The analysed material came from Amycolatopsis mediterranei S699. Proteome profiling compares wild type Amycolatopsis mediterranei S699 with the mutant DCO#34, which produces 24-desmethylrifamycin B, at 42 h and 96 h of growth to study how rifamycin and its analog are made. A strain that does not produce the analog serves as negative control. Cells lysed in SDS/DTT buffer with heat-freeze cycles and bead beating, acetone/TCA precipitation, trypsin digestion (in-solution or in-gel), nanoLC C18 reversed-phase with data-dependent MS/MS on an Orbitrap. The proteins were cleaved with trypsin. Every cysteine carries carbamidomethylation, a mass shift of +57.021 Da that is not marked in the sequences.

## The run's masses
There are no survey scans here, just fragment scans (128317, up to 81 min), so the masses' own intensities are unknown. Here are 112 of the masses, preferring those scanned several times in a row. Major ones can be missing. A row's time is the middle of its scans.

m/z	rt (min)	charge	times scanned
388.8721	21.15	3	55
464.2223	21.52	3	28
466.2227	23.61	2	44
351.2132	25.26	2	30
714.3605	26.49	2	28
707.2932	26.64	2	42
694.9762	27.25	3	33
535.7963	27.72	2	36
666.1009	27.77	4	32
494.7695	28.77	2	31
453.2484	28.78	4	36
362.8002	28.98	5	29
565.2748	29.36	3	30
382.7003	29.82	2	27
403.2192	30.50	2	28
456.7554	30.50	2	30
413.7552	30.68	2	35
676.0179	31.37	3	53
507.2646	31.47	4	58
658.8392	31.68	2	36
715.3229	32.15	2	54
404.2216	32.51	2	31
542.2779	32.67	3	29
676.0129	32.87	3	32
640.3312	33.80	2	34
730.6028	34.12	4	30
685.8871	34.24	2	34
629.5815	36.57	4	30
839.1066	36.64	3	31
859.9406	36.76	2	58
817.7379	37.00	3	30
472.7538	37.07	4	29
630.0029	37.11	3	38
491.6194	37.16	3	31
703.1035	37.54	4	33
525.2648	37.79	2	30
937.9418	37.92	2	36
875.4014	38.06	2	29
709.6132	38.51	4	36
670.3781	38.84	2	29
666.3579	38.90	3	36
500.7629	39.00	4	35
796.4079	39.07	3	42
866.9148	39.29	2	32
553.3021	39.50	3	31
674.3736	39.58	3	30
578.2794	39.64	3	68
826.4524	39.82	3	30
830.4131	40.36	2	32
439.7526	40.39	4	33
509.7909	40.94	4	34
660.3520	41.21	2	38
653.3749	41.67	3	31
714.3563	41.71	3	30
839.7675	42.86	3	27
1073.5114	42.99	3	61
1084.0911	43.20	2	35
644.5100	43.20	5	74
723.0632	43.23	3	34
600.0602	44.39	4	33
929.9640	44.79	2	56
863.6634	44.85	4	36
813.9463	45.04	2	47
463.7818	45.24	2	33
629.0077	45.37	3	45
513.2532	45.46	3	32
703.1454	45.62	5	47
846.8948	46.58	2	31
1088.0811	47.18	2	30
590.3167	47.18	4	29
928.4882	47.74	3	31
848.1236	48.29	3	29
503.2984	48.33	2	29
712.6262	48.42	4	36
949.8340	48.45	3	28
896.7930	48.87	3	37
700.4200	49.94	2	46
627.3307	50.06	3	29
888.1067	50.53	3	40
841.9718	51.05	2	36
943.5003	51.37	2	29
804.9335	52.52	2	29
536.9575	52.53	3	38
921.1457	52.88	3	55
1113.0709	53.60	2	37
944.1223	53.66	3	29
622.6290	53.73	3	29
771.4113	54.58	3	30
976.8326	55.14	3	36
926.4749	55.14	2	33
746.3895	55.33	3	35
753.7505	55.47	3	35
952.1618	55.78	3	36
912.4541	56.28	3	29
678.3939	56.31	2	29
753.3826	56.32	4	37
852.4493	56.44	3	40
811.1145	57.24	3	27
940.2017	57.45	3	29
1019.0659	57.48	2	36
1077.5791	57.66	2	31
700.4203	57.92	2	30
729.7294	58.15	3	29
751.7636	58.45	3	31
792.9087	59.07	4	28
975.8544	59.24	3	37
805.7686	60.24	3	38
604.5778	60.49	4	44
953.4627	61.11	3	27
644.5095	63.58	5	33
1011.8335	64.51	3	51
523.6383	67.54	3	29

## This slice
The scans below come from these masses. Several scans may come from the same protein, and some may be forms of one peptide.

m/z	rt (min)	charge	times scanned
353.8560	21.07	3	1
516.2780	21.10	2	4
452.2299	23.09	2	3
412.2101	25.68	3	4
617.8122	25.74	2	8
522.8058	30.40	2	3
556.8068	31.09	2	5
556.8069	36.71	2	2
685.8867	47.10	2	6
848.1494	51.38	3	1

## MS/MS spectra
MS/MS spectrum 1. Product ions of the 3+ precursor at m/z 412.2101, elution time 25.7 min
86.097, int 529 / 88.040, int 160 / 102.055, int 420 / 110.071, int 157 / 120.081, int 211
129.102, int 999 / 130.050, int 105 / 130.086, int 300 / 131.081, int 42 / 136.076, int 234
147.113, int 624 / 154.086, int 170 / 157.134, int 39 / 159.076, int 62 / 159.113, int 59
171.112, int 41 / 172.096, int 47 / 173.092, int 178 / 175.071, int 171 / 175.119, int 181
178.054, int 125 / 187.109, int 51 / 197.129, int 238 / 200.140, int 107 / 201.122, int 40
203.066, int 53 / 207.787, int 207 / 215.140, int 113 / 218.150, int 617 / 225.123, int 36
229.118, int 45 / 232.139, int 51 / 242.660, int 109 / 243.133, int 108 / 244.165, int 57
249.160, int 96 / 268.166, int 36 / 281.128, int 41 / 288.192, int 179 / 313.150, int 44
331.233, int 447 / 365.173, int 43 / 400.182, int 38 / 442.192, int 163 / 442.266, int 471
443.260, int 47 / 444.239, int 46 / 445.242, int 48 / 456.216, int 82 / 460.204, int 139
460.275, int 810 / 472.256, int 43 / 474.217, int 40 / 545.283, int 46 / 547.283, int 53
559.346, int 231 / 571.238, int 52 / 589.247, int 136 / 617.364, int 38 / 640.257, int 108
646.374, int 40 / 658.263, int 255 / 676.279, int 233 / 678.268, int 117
Fragment annotation:
86.097  immonium L/I
88.040  a(1)
102.055  immonium E
129.102  y(1)-H2O
130.086  y(1)-NH3
147.113  y(1)
159.113  internal SV-CO
175.071  a(2)
187.109  internal SV
200.140  y(2)-H2O
201.122  y(2)-NH3
203.066  b(2)
215.140  internal EL-CO
218.150  y(2)
225.123  internal EL-H2O
229.118  internal VE
243.133  internal EL
313.150  b(3)-H2O
331.233  y(3)
442.192  b(4)-H2O
442.266  y(4)-H2O
460.204  b(4)
460.275  y(4)
474.217  internal SKEE
559.346  y(5)
571.238  b(5)-H2O
589.247  b(5)
646.374  y(6)
658.263  b(6)-H2O
676.279  b(6)
Rank 1: DSKEESVELAK
Confidence in the match: 0.99
Other candidates: nothing close
Protein: ATP-dependent Clp protease ATP-binding subunit ClpX (clpX, A0A9R0P2Y3)

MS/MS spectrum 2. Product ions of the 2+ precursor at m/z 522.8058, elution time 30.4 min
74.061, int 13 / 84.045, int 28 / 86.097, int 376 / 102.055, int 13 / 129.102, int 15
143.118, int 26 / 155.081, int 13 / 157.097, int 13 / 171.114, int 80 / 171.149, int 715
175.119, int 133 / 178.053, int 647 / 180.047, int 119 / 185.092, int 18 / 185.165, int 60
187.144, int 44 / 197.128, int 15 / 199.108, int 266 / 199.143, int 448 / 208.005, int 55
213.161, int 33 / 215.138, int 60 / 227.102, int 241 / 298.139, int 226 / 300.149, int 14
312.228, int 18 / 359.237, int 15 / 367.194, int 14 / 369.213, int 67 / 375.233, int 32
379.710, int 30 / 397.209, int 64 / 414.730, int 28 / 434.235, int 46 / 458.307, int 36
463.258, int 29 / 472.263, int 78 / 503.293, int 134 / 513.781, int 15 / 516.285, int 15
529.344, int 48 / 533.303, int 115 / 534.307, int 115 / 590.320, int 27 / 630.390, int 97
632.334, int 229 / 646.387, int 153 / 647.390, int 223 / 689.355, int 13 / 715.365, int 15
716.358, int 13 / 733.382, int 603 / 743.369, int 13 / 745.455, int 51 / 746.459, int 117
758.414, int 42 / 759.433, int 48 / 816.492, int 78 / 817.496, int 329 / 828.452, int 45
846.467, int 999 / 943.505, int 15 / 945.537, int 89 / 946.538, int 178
Fragment annotation:
74.061  immonium T
84.045  immonium E-H2O
86.097  immonium L/I
102.055  immonium E
171.149  a(2)
175.119  y(1)
185.165  internal VI-CO
187.144  internal IT-CO
197.128  internal IT-H2O
199.143  b(2)
213.161  internal VI
215.138  internal IT
312.228  b(3)
367.194  y(6)++
375.233  y(3)
414.730  y(7)-H2O++
503.293  y(4)
632.334  y(5)
715.365  y(6)-H2O
716.358  y(6)-NH3
733.382  y(6)
828.452  y(7)-H2O
846.467  y(7)
945.537  y(8)
Rank 1: VVITEQTVR
Confidence in the match: 0.99
Other candidates: nothing close
Protein: ATP-dependent Clp protease ATP-binding subunit ClpX (clpX, A0A9R0P2Y3)
Probably co-isolated: PEAVIVSTAR, charge 2, m/z 521.80; its peaks: b(2) 227.102, b(3) 298.139, b(4) 397.209, y(4) 434.235, y(5) 533.303, y(6) 646.387, y(7) 745.455, y(8) 816.492

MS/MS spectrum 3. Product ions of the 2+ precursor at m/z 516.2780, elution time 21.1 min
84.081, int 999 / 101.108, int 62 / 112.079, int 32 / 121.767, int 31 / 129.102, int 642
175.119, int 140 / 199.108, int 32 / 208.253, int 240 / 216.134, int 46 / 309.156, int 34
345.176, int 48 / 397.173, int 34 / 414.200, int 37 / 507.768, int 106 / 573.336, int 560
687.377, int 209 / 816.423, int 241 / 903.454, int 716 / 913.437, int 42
Fragment annotation:
84.081  immonium K-NH3
101.108  a(1)
175.119  y(1)
199.108  b(2)-NH3
216.134  b(2)
345.176  b(3)
507.768  prec-NH3++
573.336  y(5)
687.377  y(6)
816.423  y(7)
903.454  y(8)
Rank 1: KSENPSITR
Confidence in the match: 0.99
Other candidates: nothing close
Protein: ATP-dependent Clp protease ATP-binding subunit ClpX (clpX, A0A9R0P2Y3)

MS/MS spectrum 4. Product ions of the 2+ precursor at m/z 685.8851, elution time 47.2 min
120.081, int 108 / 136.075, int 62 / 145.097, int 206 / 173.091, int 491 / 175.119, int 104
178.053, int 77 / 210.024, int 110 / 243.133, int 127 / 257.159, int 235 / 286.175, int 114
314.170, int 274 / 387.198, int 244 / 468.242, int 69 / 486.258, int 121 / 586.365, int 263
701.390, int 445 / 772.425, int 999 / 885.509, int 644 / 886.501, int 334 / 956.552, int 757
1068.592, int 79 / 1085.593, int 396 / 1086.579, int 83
Fragment annotation:
145.097  a(2)
173.091  b(2)
175.119  y(1)
243.133  internal LE
286.175  b(3)
314.170  internal ALE
468.242  b(5)-H2O
486.258  b(5)
586.365  y(5)
701.390  y(6)
772.425  y(7)
885.509  y(8)
956.552  y(9)
1085.593  y(10)
Rank 1: TALEAIADQAVLR
Confidence in the match: 0.99
Other candidates: nothing close
Protein: ATP-dependent Clp protease ATP-binding subunit ClpX (clpX, A0A9R0P2Y3)

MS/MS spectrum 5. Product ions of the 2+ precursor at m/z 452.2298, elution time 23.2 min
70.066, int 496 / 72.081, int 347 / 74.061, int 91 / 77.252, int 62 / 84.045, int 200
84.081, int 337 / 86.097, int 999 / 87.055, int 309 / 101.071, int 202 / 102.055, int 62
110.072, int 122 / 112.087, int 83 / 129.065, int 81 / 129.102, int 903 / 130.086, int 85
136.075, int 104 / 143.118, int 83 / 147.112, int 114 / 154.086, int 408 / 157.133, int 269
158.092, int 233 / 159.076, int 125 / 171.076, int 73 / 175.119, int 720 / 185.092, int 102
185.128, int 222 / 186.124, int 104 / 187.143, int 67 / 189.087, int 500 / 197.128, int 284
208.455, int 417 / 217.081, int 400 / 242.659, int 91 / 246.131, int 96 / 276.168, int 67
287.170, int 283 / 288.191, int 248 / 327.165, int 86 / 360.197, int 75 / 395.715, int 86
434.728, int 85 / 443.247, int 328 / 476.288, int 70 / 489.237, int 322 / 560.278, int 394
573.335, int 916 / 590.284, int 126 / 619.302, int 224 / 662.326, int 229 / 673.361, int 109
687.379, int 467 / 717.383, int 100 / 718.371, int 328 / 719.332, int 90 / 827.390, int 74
Compared with scan 3, this peptide measures about 128.10 Da lighter. The peaks in common include that scan's y(1), y(5) and y(6). Shifted by that mass: scan 3's b(3) to 217.081 (b(2) here).
Fragment annotation:
70.066  immonium P
74.061  immonium T
84.045  immonium E-H2O
86.097  immonium L/I
87.055  immonium N
102.055  immonium E
112.087  immonium R-NH3
158.092  y(1)-NH3
175.119  y(1)
189.087  a(2)
217.081  b(2)
276.168  y(2)
287.170  y(5)++
476.288  y(4)
573.335  y(5)
687.379  y(6)
Rank 1: SENPSITR
Confidence in the match: 0.80
Other candidates: none of these [0.20]
Protein: ATP-dependent Clp protease ATP-binding subunit ClpX (clpX, A0A9R0P2Y3), if the peptide is right

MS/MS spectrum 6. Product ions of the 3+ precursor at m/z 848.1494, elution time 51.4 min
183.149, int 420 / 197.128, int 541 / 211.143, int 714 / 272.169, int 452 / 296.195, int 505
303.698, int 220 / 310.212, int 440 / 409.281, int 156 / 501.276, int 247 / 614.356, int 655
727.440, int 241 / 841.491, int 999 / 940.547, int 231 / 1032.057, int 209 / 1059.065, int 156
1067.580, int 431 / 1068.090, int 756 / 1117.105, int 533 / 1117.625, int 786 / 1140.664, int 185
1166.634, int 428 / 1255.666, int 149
Fragment annotation:
183.149  a(2)
197.128  internal PV
211.143  b(2)
272.169  y(2)
296.195  internal PVV
310.212  b(3)
409.281  b(4)
501.276  y(4)
614.356  y(5)
727.440  y(6)
841.491  y(7)
940.547  y(8)
1032.057  y(18)++
1059.065  y(19)-NH3++
1067.580  y(19)++
1068.090  y(19)++ 13C
1117.105  y(20)++
1140.664  y(10)
1166.634  y(21)++
1255.666  y(11)
Rank 1: LPVVATVNHLDKDSLVNILTQPR
Confidence in the match: 0.99
Other candidates: nothing close
Protein: ATP-dependent Clp protease ATP-binding subunit ClpX (clpX, A0A9R0P2Y3)

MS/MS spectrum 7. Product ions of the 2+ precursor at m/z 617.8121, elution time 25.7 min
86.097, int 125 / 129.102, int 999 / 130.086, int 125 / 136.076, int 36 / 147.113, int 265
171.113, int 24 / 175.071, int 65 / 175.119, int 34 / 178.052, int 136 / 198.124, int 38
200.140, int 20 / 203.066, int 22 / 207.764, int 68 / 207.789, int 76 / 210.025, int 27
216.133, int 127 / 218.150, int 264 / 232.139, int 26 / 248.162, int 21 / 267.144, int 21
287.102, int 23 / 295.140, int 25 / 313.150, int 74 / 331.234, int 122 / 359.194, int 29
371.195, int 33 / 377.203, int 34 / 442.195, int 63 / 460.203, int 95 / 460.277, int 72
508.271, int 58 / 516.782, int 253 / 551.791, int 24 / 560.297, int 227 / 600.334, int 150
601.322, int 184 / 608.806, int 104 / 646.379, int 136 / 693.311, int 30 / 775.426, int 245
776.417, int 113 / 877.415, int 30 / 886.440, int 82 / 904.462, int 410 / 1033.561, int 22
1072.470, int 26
The same neutral mass as scan 1, at another charge and at about the same time. The peaks in common include that scan's b(2), b(4), y(1), y(2), y(3), y(4) and y(6).
Fragment annotation:
86.097  immonium L/I
129.102  y(1)-H2O
130.086  y(1)-NH3
147.113  y(1)
175.071  a(2)
198.124  internal SK-H2O
200.140  y(2)-H2O
203.066  b(2)
216.133  internal SK
218.150  y(2)
313.150  b(3)-H2O
331.234  y(3)
442.195  b(4)-H2O
460.203  b(4)
460.277  y(4)
508.271  y(9)-NH3++
516.782  y(9)++
560.297  y(10)++
608.806  prec-H2O++
646.379  y(6)
775.426  y(7)
904.462  y(8)
Rank 1: DSKEESVELAK
Confidence in the match: 0.99
Other candidates: nothing close
Protein: ATP-dependent Clp protease ATP-binding subunit ClpX (clpX, A0A9R0P2Y3)

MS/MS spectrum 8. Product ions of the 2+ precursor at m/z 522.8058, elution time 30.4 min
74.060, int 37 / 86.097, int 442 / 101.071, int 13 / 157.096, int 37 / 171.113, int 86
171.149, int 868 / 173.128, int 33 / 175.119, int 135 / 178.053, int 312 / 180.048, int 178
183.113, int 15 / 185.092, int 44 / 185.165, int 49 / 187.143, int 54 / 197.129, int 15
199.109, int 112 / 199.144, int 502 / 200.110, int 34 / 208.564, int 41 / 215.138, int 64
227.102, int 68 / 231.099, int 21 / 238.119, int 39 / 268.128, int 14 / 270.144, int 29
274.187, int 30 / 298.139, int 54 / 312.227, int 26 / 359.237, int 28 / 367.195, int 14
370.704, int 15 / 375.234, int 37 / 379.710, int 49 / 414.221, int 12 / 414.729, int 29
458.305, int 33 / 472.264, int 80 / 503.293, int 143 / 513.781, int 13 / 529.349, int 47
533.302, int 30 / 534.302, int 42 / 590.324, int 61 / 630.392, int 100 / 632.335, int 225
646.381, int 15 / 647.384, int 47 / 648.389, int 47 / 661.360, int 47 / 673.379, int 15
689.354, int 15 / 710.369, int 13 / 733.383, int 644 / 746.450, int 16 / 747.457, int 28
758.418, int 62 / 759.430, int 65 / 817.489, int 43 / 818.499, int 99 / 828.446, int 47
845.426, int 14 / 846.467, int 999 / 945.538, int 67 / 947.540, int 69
Same precursor as scan 2 and at about the same time. Recurring here: scan 2's y(1), y(3), y(4), y(5), y(6), y(6)++, y(7) and y(8).
Fragment annotation:
74.060  immonium T
86.097  immonium L/I
101.071  immonium Q
171.149  a(2)
175.119  y(1)
187.143  internal IT-CO
197.129  internal IT-H2O
199.144  b(2)
215.138  internal IT
231.099  internal TE
274.187  y(2)
312.227  b(3)
367.195  y(6)++
375.234  y(3)
414.729  y(7)-H2O++
503.293  y(4)
632.335  y(5)
733.383  y(6)
846.467  y(7)
945.538  y(8)
Rank 1: VVITEQTVR
Confidence in the match: 0.99
Other candidates: nothing close
Protein: ATP-dependent Clp protease ATP-binding subunit ClpX (clpX, A0A9R0P2Y3)
Probably co-isolated: TPSETAVLAR, charge 2, m/z 522.79; its peaks: b(2) 199.109, y(3) 359.237, y(4) 458.305, y(5) 529.349, y(6) 630.392, y(7) 759.430

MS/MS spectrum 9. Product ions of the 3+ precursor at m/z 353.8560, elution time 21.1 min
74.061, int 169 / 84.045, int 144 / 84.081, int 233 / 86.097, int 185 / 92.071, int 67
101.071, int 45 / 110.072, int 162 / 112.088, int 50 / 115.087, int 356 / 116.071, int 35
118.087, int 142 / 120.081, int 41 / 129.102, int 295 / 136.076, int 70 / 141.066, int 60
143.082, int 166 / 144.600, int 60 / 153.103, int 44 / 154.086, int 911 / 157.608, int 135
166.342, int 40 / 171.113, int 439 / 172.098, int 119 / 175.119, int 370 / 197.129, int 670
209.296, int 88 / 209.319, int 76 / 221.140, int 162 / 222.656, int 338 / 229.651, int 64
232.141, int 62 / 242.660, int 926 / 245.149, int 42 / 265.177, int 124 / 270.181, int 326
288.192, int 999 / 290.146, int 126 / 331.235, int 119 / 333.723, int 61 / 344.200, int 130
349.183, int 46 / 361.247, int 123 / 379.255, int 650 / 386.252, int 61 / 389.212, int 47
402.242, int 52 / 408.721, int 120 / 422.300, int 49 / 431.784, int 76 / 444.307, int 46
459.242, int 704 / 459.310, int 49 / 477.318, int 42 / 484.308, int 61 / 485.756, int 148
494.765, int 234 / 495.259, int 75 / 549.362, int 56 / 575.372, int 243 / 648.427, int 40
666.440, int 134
Fragment annotation:
74.061  immonium T
84.045  immonium E-H2O
86.097  immonium L/I
101.071  immonium Q
112.088  immonium R-NH3
115.087  a(2)
143.082  b(2)
175.119  y(1)
222.656  y(3)++
344.200  y(5)++
408.721  y(6)++
444.307  y(3)
459.242  y(7)++
485.756  y(8)-H2O++
494.765  y(8)++
Rank 1: AATEQDIRR
Confidence in the match: 0.99
Other candidates: nothing close
Protein: TetR family transcriptional regulator (RAM_47830, A0A9R0P8N3)

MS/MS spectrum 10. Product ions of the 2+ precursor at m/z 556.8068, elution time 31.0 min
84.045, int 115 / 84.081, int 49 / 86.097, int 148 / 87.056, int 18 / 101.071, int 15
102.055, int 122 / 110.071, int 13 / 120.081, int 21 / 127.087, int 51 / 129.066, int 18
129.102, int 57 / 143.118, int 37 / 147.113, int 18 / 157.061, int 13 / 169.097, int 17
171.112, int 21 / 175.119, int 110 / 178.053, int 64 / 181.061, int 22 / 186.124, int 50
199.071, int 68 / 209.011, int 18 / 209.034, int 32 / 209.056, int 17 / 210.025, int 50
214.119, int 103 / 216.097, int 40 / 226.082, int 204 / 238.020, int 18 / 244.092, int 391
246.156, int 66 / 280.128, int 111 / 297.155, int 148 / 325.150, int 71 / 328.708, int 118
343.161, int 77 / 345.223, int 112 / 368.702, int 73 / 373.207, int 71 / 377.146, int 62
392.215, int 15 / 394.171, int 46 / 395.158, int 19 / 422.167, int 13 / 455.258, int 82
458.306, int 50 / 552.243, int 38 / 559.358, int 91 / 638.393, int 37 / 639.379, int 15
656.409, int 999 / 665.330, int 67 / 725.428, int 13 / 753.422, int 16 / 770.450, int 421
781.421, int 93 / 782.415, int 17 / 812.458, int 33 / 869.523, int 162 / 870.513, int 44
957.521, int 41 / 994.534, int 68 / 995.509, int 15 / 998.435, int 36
Fragment annotation:
84.045  immonium E-H2O
86.097  immonium L/I
87.056  immonium N
102.055  a(1)
143.118  internal VA-CO
171.112  internal VA
175.119  y(1)
186.124  internal NV-CO
214.119  internal NV
216.097  a(2)
226.082  b(2)-H2O
244.092  b(2)
246.156  y(2)
325.150  b(3)-H2O
328.708  y(6)++
343.161  b(3)
345.223  y(3)
458.306  y(4)
559.358  y(5)
638.393  y(6)-H2O
639.379  y(6)-NH3
656.409  y(6)
753.422  y(7)-NH3
770.450  y(7)
869.523  y(8)
Rank 1: ENVNPTIVAR
Confidence in the match: 0.99
Other candidates: nothing close
Protein: ATP-dependent Clp protease ATP-binding subunit ClpX (clpX, A0A9R0P2Y3)

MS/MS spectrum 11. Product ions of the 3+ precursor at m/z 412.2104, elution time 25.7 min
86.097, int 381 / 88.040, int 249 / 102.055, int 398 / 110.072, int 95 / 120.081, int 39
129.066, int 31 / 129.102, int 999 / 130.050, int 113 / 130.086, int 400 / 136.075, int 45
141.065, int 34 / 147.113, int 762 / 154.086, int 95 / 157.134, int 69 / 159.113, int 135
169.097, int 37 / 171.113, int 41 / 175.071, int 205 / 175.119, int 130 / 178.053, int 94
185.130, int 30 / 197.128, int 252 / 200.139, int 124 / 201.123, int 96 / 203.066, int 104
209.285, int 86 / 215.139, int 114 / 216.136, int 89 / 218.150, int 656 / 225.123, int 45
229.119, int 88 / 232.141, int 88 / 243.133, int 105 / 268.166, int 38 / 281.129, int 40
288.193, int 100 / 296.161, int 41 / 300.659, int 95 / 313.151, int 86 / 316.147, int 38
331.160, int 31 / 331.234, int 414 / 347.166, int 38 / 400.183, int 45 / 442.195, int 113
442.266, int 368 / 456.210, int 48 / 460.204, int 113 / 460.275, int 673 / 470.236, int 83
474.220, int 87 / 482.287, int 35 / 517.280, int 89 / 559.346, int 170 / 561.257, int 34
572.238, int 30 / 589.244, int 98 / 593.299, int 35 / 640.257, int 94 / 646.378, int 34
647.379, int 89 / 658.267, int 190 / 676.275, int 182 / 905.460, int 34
Same neutral mass as scan 7, in a different charge state and at about the same time. Recurring here: that scan's b(2), b(4), y(1), y(2), y(3), y(4) and y(6).
Fragment annotation:
86.097  immonium L/I
88.040  a(1)
102.055  immonium E
129.102  y(1)-H2O
130.086  y(1)-NH3
147.113  y(1)
157.134  internal LA-CO
175.071  a(2)
185.130  internal LA
200.139  y(2)-H2O
201.123  y(2)-NH3
203.066  b(2)
215.139  internal EL-CO
216.136  internal SK
218.150  y(2)
225.123  internal EL-H2O
229.119  internal VE
243.133  internal EL
313.151  b(3)-H2O
316.147  internal ESV
331.160  b(3)
331.234  y(3)
442.195  b(4)-H2O
442.266  y(4)-H2O
460.204  b(4)
460.275  y(4)
474.220  internal SKEE
559.346  y(5)
589.244  b(5)
646.378  y(6)
658.267  b(6)-H2O
676.275  b(6)
Rank 1: DSKEESVELAK
Confidence in the match: 0.99
Other candidates: nothing close
Protein: ATP-dependent Clp protease ATP-binding subunit ClpX (clpX, A0A9R0P2Y3)

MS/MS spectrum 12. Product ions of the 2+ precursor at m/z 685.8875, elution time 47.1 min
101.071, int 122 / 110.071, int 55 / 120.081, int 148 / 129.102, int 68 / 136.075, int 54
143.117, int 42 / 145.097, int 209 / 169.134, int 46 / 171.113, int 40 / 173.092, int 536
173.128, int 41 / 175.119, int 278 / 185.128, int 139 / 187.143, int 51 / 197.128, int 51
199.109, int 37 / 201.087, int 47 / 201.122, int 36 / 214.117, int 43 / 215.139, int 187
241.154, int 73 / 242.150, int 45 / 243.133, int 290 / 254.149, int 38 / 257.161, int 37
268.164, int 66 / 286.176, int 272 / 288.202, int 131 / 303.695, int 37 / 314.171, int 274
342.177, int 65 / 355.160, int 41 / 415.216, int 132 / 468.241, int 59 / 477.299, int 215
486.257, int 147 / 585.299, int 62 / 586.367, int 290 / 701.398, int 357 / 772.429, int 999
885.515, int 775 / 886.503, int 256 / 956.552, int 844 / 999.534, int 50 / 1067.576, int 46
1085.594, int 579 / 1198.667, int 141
Same precursor as scan 4 and at about the same time. The peaks in common include that scan's b(5), y(1), y(5), y(6), y(7), y(8), y(9) and y(10).
Fragment annotation:
101.071  immonium Q
143.117  internal AV-CO
145.097  a(2)
171.113  internal AV
173.092  b(2)
175.119  y(1)
185.128  internal AL
201.087  internal EA
215.139  internal LE-CO
243.133  internal LE
268.164  b(3)-H2O
286.176  b(3)
288.202  y(2)
314.171  internal ALE
415.216  b(4)
468.241  b(5)-H2O
486.257  b(5)
586.367  y(5)
701.398  y(6)
772.429  y(7)
885.515  y(8)
956.552  y(9)
1067.576  y(10)-H2O
1085.594  y(10)
1198.667  y(11)
Rank 1: TALEAIADQAVLR
Confidence in the match: 0.99
Other candidates: nothing close
Protein: ATP-dependent Clp protease ATP-binding subunit ClpX (clpX, A0A9R0P2Y3)

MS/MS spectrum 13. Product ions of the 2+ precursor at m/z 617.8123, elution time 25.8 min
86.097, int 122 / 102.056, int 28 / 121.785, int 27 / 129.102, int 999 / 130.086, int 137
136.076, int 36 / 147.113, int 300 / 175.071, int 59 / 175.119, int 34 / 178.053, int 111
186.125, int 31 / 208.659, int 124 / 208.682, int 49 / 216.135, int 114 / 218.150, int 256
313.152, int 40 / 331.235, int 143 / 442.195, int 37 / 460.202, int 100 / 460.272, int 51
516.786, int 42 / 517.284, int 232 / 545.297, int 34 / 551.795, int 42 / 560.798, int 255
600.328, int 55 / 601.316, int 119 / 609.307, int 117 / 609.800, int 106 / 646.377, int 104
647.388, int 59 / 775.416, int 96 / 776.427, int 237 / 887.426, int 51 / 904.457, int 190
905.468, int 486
Same precursor as scan 7 and at about the same time. Recurring here: scan 7's y(1), y(2), y(3), y(4), y(6), y(7), y(8) and y(9)++.
Fragment annotation:
86.097  immonium L/I
102.056  immonium E
129.102  y(1)-H2O
130.086  y(1)-NH3
147.113  y(1)
175.071  a(2)
218.150  y(2)
313.152  b(3)-H2O
331.235  y(3)
442.195  b(4)-H2O
460.202  b(4)
460.272  y(4)
516.786  y(9)++
551.795  y(10)-NH3++
609.307  prec-NH3++
646.377  y(6)
775.416  y(7)
887.426  y(8)-NH3
904.457  y(8)
Rank 1: DSKEESVELAK
Confidence in the match: 0.99
Other candidates: nothing close
Protein: ATP-dependent Clp protease ATP-binding subunit ClpX (clpX, A0A9R0P2Y3)

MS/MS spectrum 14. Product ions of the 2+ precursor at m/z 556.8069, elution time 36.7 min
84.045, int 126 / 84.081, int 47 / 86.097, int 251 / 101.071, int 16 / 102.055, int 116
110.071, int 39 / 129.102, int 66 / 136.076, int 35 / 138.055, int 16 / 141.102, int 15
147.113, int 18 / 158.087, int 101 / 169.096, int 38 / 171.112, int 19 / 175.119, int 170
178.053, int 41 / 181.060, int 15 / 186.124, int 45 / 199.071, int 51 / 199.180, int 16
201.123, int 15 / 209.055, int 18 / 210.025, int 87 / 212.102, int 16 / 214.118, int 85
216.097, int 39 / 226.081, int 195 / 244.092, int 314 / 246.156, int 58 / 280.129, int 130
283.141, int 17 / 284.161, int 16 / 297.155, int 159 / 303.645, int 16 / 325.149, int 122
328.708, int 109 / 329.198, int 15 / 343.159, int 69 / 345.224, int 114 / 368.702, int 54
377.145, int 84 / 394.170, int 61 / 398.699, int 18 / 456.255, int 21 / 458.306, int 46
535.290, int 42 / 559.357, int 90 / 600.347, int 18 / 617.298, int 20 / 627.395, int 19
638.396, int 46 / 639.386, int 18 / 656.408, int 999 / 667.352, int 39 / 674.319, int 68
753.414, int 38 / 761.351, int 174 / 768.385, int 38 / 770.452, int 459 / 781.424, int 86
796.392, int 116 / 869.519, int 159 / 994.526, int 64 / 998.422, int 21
Same precursor as scan 10, but 6 min later. Shared peaks include that scan's y(2), y(3), y(4), y(5), y(6), y(6)++, y(7) and y(8).
Fragment annotation:
84.045  immonium E-H2O
86.097  immonium L/I
102.055  a(1)
171.112  internal VA
175.119  y(1)
186.124  internal NV-CO
212.102  internal NP
214.118  internal NV
216.097  a(2)
226.081  b(2)-H2O
244.092  b(2)
246.156  y(2)
325.149  b(3)-H2O
328.708  y(6)++
343.159  b(3)
345.224  y(3)
458.306  y(4)
559.357  y(5)
638.396  y(6)-H2O
639.386  y(6)-NH3
656.408  y(6)
768.385  b(7)
770.452  y(7)
869.519  y(8)
Rank 1: ENVNPTIVAR
Confidence in the match: 0.99
Other candidates: nothing close
Protein: ATP-dependent Clp protease ATP-binding subunit ClpX (clpX, A0A9R0P2Y3)
Probably co-isolated: ADRLPNELSGGEQQR, charge 3, m/z 557.28; its peaks: b(4) 456.255, y(5) 617.298, b(6) 667.352, y(6) 674.319, y(7) 761.351, b(7) 796.392

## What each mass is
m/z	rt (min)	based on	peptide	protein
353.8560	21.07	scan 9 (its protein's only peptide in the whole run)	AATEQDIRR	TetR family transcriptional regulator (A0A9R0P8N3) (rests on one peptide)
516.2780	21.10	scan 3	KSENPSITR	clpX
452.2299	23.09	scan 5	SENPSITR (uncertain)	clpX, if the peptide is right
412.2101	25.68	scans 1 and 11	DSKEESVELAK	clpX
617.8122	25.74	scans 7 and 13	DSKEESVELAK	clpX
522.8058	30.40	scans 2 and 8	VVITEQTVR	clpX
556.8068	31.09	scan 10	ENVNPTIVAR	clpX
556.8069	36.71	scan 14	ENVNPTIVAR	clpX
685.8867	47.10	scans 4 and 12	TALEAIADQAVLR	clpX
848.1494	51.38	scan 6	LPVVATVNHLDKDSLVNILTQPR	clpX

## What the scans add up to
- Scans 1, 2, 3, 4, 6, 7, 8, 10, 11, 12, 13 and 14: 6 peptides of ATP-dependent Clp protease ATP-binding subunit ClpX (clpX, A0A9R0P2Y3). These scans cover residues 106-116, 196-204, 310-332, 355-367 and 398-416 of its 431 residues. Scan 5 may belong here too.